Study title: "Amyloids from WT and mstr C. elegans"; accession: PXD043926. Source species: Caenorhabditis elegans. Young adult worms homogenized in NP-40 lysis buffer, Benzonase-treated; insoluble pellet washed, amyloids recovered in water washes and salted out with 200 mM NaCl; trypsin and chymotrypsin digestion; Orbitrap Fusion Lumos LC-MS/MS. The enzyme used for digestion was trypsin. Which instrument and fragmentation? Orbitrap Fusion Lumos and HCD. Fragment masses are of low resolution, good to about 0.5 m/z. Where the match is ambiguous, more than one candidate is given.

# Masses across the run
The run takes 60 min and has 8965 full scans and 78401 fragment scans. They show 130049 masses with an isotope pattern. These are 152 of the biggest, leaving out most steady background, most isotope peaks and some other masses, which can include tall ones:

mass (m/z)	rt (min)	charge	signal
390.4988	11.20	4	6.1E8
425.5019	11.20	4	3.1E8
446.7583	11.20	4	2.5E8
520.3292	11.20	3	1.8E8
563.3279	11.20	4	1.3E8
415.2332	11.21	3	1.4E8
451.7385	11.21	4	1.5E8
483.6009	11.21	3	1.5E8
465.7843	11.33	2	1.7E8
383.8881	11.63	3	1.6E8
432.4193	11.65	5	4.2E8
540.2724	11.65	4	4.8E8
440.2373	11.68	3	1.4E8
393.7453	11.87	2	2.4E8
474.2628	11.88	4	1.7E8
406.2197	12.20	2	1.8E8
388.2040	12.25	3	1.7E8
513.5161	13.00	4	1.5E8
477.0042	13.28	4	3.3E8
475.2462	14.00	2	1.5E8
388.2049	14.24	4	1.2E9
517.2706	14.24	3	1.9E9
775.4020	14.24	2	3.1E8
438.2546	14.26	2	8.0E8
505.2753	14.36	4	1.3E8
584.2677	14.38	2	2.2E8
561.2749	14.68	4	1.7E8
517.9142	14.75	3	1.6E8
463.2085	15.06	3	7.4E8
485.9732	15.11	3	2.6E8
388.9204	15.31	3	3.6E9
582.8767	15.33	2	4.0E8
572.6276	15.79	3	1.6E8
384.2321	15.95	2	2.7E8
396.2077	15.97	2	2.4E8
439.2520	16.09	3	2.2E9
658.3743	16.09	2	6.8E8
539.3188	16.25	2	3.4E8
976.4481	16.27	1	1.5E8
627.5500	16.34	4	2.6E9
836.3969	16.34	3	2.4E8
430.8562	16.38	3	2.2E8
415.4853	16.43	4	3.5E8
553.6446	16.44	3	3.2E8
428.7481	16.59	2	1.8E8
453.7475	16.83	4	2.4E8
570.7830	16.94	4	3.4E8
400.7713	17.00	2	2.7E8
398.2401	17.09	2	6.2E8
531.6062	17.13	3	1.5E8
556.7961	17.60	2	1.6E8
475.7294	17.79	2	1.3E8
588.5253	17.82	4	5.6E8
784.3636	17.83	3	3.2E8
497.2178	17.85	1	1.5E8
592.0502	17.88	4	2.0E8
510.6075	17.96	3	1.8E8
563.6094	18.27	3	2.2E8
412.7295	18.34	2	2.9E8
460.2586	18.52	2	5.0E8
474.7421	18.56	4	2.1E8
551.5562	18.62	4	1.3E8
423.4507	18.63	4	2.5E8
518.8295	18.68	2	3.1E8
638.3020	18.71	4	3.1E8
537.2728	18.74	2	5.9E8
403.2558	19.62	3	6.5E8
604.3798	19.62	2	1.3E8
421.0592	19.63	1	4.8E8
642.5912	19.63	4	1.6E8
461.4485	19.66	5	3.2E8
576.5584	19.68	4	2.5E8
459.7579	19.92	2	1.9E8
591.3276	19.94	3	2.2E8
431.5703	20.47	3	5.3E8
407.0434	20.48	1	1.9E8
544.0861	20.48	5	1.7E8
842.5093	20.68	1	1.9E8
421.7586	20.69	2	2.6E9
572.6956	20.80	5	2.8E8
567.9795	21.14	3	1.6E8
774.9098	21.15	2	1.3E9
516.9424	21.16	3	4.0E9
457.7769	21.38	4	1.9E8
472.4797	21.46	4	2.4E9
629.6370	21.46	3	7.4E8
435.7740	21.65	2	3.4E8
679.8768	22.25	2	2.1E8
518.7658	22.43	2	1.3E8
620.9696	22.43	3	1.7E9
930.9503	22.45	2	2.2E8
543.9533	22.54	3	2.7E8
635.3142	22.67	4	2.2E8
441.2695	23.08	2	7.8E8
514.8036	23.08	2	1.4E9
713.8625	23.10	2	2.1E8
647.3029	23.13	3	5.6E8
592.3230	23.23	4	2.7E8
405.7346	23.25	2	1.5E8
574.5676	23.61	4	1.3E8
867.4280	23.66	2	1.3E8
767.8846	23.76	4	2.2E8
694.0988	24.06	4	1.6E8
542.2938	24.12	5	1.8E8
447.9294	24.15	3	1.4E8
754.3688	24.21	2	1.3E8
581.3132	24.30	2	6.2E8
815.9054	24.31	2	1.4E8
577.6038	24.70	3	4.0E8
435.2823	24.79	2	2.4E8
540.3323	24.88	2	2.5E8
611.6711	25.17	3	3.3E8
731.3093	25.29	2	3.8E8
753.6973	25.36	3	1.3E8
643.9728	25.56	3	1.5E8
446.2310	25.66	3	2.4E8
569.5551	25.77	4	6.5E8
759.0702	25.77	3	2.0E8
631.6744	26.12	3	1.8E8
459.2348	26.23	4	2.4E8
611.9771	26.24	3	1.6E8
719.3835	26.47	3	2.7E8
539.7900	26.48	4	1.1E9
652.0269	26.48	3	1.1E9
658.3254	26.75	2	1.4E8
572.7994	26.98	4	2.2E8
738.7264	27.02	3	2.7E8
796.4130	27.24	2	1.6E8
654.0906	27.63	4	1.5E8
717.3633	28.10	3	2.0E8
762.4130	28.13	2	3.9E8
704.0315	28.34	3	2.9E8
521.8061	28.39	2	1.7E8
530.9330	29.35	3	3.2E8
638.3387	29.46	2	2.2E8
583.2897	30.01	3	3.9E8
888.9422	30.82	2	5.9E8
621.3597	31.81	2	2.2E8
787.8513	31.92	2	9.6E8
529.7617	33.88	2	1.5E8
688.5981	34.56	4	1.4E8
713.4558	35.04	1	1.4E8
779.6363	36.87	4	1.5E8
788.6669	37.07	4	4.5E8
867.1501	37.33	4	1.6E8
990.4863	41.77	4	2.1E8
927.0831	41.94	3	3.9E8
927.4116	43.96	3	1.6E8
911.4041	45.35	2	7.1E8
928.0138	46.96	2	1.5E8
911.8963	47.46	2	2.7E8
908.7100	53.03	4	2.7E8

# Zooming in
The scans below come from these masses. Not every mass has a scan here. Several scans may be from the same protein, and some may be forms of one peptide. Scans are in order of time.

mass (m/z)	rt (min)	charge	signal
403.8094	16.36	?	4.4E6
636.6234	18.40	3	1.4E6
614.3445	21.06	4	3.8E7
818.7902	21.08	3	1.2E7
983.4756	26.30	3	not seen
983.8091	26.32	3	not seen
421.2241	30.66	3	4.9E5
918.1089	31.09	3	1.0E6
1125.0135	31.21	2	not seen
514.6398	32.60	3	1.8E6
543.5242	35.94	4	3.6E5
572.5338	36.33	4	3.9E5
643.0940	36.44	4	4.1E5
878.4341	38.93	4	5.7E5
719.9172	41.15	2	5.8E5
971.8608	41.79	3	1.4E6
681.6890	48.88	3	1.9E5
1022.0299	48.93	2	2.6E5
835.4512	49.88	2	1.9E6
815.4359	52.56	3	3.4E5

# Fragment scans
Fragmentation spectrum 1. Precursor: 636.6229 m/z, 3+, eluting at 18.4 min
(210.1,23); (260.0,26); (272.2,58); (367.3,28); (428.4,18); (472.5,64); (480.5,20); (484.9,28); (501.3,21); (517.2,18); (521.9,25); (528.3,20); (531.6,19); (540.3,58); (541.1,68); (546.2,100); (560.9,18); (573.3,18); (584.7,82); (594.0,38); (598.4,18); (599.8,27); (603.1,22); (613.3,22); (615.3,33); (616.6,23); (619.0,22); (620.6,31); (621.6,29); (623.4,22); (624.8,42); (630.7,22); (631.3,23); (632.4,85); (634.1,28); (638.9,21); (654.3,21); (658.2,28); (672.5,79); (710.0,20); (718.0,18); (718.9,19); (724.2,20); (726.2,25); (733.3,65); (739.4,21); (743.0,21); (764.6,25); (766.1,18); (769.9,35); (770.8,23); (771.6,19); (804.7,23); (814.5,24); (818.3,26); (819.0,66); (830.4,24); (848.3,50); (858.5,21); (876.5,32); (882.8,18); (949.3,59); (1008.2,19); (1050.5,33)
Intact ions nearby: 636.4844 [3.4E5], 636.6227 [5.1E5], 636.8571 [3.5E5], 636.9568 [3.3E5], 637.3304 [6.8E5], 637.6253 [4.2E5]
Annotation: 260.0 b3, 272.2 y2, 367.3 y6 2+, 480.5 b9 2+, 521.9 b10-H2O 2+, 573.3 b6, 619.0 y10 2+, 632.4 y5, 638.9 b12 2+, 654.3 b7-H2O, 672.5 b7, 710.0 b13-H2O 2+, 718.9 b13 2+, 733.3 y6, 819.0 b15 2+, 848.3 y7, 858.5 b8, 949.3 y8, 1050.5 y9
Proposed sequence: SGDANKVWTTDTC(+57.02)AEPR
Confidence in the match: confident

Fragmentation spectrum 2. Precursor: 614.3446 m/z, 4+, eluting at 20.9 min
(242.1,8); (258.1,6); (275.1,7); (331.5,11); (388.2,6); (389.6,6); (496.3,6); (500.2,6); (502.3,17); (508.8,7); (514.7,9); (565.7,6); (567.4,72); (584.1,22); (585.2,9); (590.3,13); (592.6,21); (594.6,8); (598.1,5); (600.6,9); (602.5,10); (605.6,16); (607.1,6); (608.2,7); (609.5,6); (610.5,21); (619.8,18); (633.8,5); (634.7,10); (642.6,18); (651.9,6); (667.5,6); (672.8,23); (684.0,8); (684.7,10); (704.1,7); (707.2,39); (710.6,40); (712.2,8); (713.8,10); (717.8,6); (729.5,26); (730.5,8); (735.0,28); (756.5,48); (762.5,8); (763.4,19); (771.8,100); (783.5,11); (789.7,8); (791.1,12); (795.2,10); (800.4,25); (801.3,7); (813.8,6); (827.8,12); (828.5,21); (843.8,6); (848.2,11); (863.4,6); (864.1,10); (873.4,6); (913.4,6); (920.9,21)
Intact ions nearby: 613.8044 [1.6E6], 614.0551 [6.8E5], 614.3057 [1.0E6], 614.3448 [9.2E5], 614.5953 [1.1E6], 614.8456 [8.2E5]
Annotation: no assignments
Proposed sequence: no reliable match

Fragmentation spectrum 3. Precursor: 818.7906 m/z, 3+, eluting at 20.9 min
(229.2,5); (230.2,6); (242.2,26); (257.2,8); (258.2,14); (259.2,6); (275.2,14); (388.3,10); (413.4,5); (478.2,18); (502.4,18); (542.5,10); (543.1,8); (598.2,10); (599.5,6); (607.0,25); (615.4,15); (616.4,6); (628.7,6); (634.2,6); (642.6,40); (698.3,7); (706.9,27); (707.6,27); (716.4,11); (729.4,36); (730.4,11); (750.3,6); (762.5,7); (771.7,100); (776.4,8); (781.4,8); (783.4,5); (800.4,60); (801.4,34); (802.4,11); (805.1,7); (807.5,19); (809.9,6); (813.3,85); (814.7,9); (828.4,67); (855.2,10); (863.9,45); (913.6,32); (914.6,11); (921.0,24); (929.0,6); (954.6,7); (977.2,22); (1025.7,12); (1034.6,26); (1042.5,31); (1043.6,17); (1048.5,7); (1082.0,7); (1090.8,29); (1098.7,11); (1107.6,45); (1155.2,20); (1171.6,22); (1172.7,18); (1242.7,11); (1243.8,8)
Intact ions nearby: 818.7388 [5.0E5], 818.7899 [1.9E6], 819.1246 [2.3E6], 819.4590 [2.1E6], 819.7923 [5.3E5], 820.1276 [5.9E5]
Annotation: no assignments
Proposed sequence: unassigned

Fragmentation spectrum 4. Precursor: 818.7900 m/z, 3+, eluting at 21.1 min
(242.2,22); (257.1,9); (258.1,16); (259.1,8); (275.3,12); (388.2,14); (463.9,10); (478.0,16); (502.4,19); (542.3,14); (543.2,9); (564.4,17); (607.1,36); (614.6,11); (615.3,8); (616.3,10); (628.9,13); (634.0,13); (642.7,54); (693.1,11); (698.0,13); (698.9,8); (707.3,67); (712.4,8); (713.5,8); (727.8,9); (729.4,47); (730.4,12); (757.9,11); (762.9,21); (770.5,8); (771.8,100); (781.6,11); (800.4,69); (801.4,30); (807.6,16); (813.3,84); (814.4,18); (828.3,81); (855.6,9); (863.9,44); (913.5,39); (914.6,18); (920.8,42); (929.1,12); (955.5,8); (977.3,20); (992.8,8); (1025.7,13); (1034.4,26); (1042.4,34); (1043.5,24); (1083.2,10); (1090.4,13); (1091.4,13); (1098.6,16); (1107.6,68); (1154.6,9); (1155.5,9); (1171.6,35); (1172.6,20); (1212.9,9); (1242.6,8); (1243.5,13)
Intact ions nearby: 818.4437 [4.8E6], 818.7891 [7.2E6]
Annotation: no assignments
Proposed sequence: none found

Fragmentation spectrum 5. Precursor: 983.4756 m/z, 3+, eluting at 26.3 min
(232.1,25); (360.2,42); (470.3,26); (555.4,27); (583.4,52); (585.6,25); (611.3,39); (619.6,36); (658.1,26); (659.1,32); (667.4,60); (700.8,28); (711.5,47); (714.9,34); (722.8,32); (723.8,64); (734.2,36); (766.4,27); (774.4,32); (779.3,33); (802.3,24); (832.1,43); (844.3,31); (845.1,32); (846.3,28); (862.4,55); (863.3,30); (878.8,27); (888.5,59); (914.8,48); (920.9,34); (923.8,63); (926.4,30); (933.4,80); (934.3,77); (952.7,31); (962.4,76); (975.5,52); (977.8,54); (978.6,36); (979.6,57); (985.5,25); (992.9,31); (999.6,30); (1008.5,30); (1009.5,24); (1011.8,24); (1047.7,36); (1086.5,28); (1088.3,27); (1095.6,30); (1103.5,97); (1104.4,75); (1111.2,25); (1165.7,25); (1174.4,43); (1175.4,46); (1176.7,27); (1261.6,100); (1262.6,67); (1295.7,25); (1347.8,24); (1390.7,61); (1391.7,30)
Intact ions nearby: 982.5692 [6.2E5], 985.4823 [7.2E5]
Annotation: 232.1 y2, 360.2 y3, 470.3 b4, 555.4 a5, 583.4 b5, 711.5 b6, 734.2 y6, 862.4 y7, 863.3 y7 M+1, 923.8 b16 2+, 933.4 y8, 977.8 precursor-H2O 3+, 999.6 b18-H2O 2+, 1008.5 b18 2+, 1086.5 y10-NH3, 1103.5 y10, 1104.4 y10 M+1, 1165.7 b21 2+, 1174.4 y11, 1261.6 y12, 1262.6 y12 M+1, 1390.7 y13, 1391.7 y13 M+1
Proposed sequence: RGQQLKDSC(+57.02)MQILESAGLAQDC(+57.02)VQGR
Confidence in the match: confident

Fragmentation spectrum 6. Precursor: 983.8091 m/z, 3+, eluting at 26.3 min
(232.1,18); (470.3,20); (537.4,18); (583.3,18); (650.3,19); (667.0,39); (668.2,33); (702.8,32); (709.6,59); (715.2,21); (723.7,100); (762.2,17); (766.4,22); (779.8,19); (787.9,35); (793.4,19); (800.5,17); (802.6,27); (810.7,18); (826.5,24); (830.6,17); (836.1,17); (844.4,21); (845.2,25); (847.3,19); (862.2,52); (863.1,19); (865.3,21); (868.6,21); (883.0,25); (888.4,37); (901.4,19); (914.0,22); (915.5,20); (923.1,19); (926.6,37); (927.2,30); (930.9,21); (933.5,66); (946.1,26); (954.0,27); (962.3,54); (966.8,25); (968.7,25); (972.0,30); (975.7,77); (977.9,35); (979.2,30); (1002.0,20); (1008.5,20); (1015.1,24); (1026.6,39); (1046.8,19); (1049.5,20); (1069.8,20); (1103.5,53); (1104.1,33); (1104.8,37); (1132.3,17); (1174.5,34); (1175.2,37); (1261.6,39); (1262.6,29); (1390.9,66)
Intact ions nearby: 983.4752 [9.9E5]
Annotation: 232.1 y2, 470.3 b4, 537.4 b9 2+, 583.3 b5, 667.0 b11 2+, 723.7 b12 2+, 779.8 b13 2+, 826.5 b7, 844.4 b14 2+ or y7-H2O, 862.2 y7, 863.1 y7 M+1, 933.5 y8, 977.9 precursor-H2O 3+, 1008.5 b18 2+, 1103.5 y10, 1174.5 y11, 1261.6 y12, 1262.6 y12 M+1
Proposed sequence: RGQQLKDSC(+57.02)MQILESAGLAQDC(+57.02)VQGR with an M+1 precursor
Confidence in the match: confident

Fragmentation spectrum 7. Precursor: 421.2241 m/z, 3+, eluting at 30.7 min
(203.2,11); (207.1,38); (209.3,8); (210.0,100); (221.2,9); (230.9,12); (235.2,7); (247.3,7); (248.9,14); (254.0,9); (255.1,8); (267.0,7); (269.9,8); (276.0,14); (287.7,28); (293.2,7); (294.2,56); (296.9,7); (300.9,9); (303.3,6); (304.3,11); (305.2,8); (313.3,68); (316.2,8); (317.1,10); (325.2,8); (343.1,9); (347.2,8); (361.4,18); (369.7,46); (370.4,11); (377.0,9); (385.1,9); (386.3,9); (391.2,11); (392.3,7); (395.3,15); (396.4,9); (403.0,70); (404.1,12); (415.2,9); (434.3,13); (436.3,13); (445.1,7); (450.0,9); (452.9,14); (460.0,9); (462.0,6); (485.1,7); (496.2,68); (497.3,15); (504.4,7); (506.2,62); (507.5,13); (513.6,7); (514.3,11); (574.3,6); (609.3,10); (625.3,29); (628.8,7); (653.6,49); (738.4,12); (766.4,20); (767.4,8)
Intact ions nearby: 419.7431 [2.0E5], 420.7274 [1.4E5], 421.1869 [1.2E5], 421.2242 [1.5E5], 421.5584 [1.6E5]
Annotation: 207.1 a2, 235.2 b2, 294.2 y2, 391.2 b3, 395.3 y3, 415.2 precursor-H2O 3+, 434.3 b7 2+, 436.3 y7 2+, 496.2 y4, 497.3 y4 M+1, 506.2 b4, 514.3 y8 2+, 609.3 y5, 766.4 b6, 767.4 b6 M+1
Proposed sequence: SFRDFLTTFK
Confidence in the match: confident

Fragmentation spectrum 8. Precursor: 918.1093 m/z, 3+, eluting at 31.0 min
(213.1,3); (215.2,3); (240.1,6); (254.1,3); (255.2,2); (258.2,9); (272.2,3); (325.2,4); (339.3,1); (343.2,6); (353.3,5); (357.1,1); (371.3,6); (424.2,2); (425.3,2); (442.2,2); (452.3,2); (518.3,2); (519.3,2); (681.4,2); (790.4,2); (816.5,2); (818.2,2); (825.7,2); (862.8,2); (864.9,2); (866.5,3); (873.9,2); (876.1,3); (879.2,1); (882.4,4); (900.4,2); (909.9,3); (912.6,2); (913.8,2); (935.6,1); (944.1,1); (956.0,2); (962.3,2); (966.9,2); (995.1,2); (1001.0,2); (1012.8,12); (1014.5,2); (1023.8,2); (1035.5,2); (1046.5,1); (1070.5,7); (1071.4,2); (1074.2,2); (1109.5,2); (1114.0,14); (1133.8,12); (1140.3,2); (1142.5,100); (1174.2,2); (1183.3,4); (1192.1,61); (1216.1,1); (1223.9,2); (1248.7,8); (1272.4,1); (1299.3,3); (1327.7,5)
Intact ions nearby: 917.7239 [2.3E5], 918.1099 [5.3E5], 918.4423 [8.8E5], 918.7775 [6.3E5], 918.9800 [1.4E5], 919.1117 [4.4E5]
Annotation: 240.1 b3-H2O, 254.1 y2-H2O, 258.2 b3, 272.2 y2, 343.2 a4, 452.3 b5-H2O, 681.4 y5, 866.5 y7, 882.4 y14 2+, 1012.8 y16 2+, 1114.0 y18 2+, 1133.8 y19-NH3 2+
Proposed sequence: VGTLVGSDNFGNRYYENNAYFVPR
Confidence in the match: confident

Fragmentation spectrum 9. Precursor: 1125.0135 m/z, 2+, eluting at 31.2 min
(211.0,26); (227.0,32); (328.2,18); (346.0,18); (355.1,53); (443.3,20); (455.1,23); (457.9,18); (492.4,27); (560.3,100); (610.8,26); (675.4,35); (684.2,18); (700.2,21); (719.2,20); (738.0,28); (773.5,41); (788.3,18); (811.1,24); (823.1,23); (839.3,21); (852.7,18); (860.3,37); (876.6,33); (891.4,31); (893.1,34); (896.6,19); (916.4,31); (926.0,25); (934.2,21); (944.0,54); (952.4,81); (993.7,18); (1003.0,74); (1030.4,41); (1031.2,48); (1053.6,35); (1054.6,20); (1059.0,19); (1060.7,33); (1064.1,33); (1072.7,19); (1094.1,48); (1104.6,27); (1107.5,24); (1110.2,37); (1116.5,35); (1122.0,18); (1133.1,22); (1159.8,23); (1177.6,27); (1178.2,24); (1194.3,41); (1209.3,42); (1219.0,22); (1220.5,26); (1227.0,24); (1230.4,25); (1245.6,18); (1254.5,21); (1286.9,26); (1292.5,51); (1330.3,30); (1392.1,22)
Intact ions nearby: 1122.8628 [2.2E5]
Annotation: 227.0 b2-H2O, 328.2 b3-H2O, 346.0 b3, 443.3 b4, 560.3 y5, 675.4 y6, 700.2 b6, 788.3 y7, 811.1 b7-H2O, 839.3 y14 2+, 952.4 y16 2+, 1003.0 y17 2+, 1030.4 y9, 1060.7 y18 2+, 1177.6 y10, 1292.5 y11, 1330.3 b11-H2O
Proposed sequence: (+42.01)-SDTPEQEQDFELIDGAERK
Confidence in the match: confident

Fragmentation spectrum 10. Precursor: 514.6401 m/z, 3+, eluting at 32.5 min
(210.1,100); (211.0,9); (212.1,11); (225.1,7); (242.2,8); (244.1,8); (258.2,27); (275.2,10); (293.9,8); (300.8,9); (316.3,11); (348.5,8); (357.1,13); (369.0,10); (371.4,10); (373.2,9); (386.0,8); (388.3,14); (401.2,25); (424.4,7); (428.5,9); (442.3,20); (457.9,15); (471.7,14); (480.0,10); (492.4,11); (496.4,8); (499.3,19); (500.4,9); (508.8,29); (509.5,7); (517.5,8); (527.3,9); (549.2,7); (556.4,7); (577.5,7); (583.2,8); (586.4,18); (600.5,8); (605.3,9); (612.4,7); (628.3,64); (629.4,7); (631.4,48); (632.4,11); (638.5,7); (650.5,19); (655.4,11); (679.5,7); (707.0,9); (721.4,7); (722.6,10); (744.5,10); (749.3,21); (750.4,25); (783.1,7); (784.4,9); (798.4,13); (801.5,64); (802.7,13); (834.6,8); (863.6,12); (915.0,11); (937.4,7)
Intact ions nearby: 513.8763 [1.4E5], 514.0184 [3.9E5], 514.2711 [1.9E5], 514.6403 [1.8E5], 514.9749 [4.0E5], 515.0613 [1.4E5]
Annotation: 225.1 b2-H2O, 275.2 y2, 316.3 y5 2+, 371.4 b6 2+ or b3, 388.3 y3, 401.2 y7 2+, 424.4 b4-H2O, 442.3 b4, 457.9 y8 2+, 508.8 precursor-H2O 3+, 577.5 y10-H2O 2+, 586.4 y10 2+, 628.3 b5, 629.4 b5 M+1, 631.4 y5, 632.4 y5 M+1, 650.5 y11 2+, 707.0 y12 2+, 744.5 y6, 801.5 y7, 802.7 y7 M+1
Proposed sequence: (+42.01)-SLKAWLGIDKIQK
Confidence in the match: confident

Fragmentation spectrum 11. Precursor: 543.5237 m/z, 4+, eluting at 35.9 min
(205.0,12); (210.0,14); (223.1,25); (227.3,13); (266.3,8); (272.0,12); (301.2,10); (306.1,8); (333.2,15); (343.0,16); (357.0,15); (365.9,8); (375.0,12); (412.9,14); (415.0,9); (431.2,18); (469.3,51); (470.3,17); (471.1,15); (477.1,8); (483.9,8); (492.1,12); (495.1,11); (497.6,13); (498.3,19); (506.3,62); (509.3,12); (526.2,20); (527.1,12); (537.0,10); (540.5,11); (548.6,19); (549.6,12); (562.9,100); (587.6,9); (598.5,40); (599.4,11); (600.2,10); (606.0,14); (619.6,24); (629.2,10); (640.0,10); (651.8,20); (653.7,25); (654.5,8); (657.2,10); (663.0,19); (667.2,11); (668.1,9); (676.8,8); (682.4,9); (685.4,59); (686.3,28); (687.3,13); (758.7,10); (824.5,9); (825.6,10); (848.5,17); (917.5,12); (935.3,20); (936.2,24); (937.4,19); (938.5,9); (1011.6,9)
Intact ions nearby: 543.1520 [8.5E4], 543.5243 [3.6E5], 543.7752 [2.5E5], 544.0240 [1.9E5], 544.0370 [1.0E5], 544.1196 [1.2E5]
Annotation: 266.3 b2, 306.1 y2, 469.3 y3, 470.3 y3 M+1, 506.3 b8 2+, 598.5 y4, 599.4 y4 M+1, 685.4 y5, 686.3 y5 M+1, 824.5 b7, 848.5 y6
Proposed sequence: KHFPSINWLISYSEYMR
Confidence in the match: confident

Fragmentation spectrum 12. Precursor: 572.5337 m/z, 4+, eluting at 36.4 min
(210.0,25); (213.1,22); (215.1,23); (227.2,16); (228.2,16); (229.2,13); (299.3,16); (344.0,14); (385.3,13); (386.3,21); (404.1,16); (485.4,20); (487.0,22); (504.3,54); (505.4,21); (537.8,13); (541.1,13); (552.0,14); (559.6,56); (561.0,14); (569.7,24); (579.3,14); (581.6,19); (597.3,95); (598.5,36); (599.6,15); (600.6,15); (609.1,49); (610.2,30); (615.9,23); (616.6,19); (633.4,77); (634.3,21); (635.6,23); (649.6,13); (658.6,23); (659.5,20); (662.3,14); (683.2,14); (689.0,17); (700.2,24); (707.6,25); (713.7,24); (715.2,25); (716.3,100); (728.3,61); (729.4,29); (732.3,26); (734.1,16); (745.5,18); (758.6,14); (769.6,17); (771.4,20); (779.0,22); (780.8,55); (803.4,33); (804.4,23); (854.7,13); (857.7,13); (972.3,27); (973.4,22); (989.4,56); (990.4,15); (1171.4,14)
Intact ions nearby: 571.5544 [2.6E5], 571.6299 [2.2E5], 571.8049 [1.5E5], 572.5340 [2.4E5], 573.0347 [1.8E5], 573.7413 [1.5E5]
Annotation: 299.3 b5 2+, 385.3 b3, 504.3 y4, 505.4 y4 M+1, 559.6 y9 2+, 579.3 b5-H2O, 597.3 b5, 609.1 y10 2+, 633.4 y5, 634.3 y5 M+1, 658.6 y11 2+, 716.3 y12 2+, 728.3 b6, 729.4 b6 M+1, 732.3 y6, 734.1 b12-H2O 2+, 769.6 b13-H2O 2+, 780.8 y13 2+, 803.4 y7, 972.3 b8, 989.4 y8, 990.4 y8 M+1
Proposed sequence: ERVPDMEDVVKWAVENNTR
Confidence in the match: confident

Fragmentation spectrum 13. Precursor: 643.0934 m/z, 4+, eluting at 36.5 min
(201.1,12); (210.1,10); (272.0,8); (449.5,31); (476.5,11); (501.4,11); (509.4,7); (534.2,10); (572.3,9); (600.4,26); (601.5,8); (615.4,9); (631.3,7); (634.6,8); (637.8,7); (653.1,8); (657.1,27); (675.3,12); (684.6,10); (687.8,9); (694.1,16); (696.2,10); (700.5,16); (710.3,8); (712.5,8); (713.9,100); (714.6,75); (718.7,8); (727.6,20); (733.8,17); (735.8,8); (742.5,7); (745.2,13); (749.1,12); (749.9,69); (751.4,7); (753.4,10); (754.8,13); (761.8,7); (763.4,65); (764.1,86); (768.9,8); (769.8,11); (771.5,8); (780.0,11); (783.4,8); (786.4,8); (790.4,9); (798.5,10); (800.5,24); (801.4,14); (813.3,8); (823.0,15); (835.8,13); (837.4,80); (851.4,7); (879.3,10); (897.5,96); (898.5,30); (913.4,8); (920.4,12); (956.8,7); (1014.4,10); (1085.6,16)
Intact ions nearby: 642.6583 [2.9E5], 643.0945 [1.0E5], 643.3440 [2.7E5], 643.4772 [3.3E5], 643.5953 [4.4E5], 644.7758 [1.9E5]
Annotation: 449.5 y7 2+, 476.5 b13 3+, 501.4 y3, 509.4 b14 3+, 600.4 y4, 601.5 y4 M+1, 657.1 b12 2+, 713.9 b13 2+, 714.6 y12 2+, 763.4 b14 2+, 783.4 y6-NH3, 800.5 y6, 801.4 y6 M+1, 835.8 y14 2+, 837.4 b15 2+, 897.5 y7, 898.5 y7 M+1, 913.4 y15 2+
Proposed sequence: TNDRSVARELGINVFPSLVYYR
Confidence in the match: confident

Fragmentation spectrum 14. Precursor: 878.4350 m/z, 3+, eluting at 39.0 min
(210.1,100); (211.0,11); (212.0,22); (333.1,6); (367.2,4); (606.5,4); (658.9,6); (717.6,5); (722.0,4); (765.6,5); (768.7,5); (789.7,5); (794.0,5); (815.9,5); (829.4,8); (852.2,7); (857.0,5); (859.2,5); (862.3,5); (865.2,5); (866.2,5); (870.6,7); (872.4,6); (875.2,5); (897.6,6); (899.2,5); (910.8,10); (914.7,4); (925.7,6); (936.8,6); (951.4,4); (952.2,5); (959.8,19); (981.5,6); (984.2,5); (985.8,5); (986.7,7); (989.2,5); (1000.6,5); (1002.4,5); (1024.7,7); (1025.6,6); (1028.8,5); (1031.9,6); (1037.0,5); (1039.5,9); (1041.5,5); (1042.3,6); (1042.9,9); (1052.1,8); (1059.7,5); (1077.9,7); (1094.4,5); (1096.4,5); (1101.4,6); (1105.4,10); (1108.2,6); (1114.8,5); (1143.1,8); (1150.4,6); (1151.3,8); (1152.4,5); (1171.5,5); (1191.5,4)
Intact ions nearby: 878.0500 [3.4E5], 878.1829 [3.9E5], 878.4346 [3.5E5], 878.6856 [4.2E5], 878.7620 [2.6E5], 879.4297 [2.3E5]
Annotation: no assignments
Proposed sequence: none found

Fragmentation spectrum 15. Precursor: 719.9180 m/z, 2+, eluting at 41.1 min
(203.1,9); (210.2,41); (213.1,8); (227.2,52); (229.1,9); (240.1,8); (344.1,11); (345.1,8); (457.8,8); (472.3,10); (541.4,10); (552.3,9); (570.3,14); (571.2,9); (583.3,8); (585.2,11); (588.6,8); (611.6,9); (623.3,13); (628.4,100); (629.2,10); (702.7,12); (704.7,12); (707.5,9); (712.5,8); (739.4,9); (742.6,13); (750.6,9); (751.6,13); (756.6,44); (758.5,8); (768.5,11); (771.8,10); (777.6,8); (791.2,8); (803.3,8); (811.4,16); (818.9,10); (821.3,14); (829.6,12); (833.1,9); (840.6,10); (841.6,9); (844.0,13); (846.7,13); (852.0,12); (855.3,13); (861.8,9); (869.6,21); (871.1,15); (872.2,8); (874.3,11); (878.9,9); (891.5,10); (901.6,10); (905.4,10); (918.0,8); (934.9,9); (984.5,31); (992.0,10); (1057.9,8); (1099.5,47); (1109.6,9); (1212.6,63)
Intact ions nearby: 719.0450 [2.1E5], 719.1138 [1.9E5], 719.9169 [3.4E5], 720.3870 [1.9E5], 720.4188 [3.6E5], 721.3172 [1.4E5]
Annotation: 227.2 b2, 552.3 b5-H2O, 570.3 b5, 628.4 y6, 629.2 y6 M+1, 739.4 y7-NH3, 756.6 y7, 811.4 b7, 869.6 y8, 891.5 b8-NH3, 984.5 y9, 1099.5 y10, 1212.6 y11
Proposed sequence: LLLDDLQPSVGLR
Confidence in the match: confident

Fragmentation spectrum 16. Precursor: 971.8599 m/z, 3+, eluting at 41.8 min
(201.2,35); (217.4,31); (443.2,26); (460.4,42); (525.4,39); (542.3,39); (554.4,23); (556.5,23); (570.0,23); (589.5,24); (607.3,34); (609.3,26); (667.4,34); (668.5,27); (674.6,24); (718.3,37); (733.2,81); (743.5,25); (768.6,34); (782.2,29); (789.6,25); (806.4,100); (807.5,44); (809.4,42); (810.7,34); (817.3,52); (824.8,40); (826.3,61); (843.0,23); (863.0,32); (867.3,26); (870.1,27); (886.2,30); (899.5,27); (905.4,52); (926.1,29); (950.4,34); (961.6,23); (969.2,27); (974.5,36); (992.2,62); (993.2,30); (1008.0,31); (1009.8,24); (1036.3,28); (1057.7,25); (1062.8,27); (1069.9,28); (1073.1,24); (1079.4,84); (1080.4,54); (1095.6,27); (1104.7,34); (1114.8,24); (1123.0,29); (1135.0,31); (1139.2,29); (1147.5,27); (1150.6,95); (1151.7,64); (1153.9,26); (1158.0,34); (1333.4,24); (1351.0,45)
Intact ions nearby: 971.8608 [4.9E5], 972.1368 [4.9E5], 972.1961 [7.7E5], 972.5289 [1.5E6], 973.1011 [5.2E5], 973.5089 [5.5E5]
Annotation: 201.2 b2, 443.2 y4-NH3, 460.4 y4, 542.3 b5, 607.3 y5, 733.2 b14 2+, 806.4 y7, 807.5 y7 M+1, 809.4 b8, 826.3 b16 2+, 905.4 y8, 961.6 b19 2+, 1079.4 y10, 1080.4 y10 M+1, 1150.6 y11, 1151.7 y11 M+1
Proposed sequence: TVVNQPAVKEVLGEVSLASSVAQFNQAK
Confidence in the match: confident

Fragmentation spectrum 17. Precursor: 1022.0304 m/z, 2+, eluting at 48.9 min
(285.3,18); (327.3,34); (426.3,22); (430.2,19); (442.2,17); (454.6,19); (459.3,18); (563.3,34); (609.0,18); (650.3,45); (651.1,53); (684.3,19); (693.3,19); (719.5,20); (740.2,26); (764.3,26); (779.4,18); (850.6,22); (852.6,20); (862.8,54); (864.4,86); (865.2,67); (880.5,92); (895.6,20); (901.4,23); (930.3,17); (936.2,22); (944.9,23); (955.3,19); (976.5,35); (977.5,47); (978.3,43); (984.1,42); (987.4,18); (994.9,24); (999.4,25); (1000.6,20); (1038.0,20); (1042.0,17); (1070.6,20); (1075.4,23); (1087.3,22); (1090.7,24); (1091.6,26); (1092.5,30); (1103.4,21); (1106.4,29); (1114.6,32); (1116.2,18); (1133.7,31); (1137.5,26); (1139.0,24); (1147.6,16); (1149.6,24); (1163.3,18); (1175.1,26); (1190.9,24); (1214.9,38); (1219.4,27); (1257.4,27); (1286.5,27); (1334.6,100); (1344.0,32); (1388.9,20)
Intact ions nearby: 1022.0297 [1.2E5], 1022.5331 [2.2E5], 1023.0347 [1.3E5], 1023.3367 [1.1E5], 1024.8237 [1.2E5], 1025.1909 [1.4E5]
Annotation: 285.3 b3, 563.3 y5, 650.3 y6, 693.3 b7-NH3, 864.4 y8, 977.5 y9, 1090.7 y10
Proposed sequence: GLNPNDVDQLITISGMVTR
Confidence in the match: fairly confident

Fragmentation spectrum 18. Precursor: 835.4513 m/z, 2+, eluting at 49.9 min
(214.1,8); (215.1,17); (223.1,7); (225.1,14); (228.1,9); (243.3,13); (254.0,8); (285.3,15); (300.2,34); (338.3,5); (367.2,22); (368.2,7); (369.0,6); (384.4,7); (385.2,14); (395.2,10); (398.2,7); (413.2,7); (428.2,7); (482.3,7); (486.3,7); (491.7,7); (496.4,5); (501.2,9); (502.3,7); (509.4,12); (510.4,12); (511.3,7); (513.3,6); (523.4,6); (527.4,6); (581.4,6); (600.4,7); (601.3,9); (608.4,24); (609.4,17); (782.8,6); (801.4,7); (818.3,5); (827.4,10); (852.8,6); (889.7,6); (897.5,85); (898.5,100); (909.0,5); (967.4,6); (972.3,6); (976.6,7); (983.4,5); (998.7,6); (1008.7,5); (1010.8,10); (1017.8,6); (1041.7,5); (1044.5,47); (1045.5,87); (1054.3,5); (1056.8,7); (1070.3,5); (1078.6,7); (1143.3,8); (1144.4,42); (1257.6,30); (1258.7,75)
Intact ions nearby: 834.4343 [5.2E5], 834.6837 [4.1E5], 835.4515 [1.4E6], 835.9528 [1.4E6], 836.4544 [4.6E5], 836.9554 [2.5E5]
Relative to scan 13, the neutral mass is about 899.46 Da lighter. The peaks in common include that scan's y3, y4 and y7.
Annotation: 215.1 a2, 225.1 b2-H2O, 243.3 b2, 300.2 b3, 338.3 y2, 385.2 a4, 395.2 b4-H2O, 413.2 b4, 501.2 y3, 509.4 b5-H2O, 510.4 b5-NH3, 527.4 b5, 600.4 y4, 608.4 b6-H2O, 827.4 precursor-NH3 2+, 897.5 y7, 1044.5 y8, 1257.6 y10
Proposed sequence: ELGINVFPSLVYYR
Confidence in the match: confident

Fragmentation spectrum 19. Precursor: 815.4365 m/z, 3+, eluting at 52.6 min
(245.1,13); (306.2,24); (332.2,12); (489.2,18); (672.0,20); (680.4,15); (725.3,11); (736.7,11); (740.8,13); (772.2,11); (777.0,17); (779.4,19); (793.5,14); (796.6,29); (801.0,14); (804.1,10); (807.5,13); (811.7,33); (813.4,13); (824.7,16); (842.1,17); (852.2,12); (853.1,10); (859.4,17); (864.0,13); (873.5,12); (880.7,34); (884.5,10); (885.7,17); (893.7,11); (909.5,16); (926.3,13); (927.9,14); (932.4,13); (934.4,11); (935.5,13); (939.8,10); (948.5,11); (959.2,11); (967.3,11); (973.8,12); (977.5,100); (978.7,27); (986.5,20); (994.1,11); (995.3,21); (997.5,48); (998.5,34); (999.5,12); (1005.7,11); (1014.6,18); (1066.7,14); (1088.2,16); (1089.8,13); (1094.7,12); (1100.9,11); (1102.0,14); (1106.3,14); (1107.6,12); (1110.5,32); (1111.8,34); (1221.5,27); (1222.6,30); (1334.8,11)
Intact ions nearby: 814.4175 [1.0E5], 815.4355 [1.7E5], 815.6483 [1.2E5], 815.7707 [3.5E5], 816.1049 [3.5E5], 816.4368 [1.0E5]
Annotation: 306.2 y2, 332.2 b3, 489.2 y8 2+, 779.4 y6, 824.7 b15-H2O 2+, 884.5 b8, 977.5 y8, 978.7 y8 M+1, 997.5 b9, 998.5 b9 M+1, 1221.5 y10, 1334.8 y11
Proposed sequence: ALFVKPDLLLLDEPTNMLDMR
Confidence in the match: confident

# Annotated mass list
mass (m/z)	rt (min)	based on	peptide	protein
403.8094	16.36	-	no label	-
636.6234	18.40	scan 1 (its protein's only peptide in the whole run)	SGDANKVWTTDTC(+57.02)AEPR	irg-7 (rests on one peptide)
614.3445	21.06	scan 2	no label	-
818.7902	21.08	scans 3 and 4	no label	-
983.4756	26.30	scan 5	RGQQLKDSC(+57.02)MQILESAGLAQDC(+57.02)VQGR	hum-5
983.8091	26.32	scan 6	RGQQLKDSC(+57.02)MQILESAGLAQDC(+57.02)VQGR with an M+1 precursor	hum-5
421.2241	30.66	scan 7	SFRDFLTTFK	mcm-4
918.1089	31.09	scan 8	VGTLVGSDNFGNRYYENNAYFVPR	ndua-12
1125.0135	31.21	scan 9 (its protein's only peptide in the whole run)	(+42.01)-SDTPEQEQDFELIDGAERK	Uncharacterized protein (Q21821) (rests on one peptide)
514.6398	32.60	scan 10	(+42.01)-SLKAWLGIDKIQK	ndua-12
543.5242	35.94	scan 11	KHFPSINWLISYSEYMR	vha-13
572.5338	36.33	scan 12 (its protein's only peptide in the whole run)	ERVPDMEDVVKWAVENNTR	GP-PDE domain-containing protein (Q9UAW8) (rests on one peptide)
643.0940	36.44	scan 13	TNDRSVARELGINVFPSLVYYR	Thioredoxin domain-containing protein (P91194)
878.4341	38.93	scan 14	no label	-
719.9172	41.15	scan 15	LLLDDLQPSVGLR	abcf-3
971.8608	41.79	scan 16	TVVNQPAVKEVLGEVSLASSVAQFNQAK	eef-1G
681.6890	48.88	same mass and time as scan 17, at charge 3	GLNPNDVDQLITISGMVTR	mcm-4
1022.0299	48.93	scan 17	GLNPNDVDQLITISGMVTR	mcm-4
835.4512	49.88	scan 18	ELGINVFPSLVYYR	Thioredoxin domain-containing protein (P91194)
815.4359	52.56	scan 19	ALFVKPDLLLLDEPTNMLDMR	abcf-3

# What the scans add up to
- Scans 7 and 17: 2 peptides of DNA replication licensing factor mcm-4 (mcm-4, Q95XQ8). These scans cover residues 120-129 and 236-254 of its 823 residues.
- Scans 8 and 10: 2 peptides of Probable NADH dehydrogenase [ubiquinone] 1 alpha subcomplex subunit 12 (ndua-12, Q9N2W7). These scans cover residues 2-14 and 40-63 of its 146 residues.
- Scans 13 and 18: 2 peptides of Thioredoxin domain-containing protein (CELE_D2092.4, P91194). These scans cover residues 135-156 of its 363 residues.
- Scans 15 and 19: 2 peptides of ABC transporter domain-containing protein (abcf-3, Q20306). These scans cover residues 346-366 and 542-554 of its 712 residues.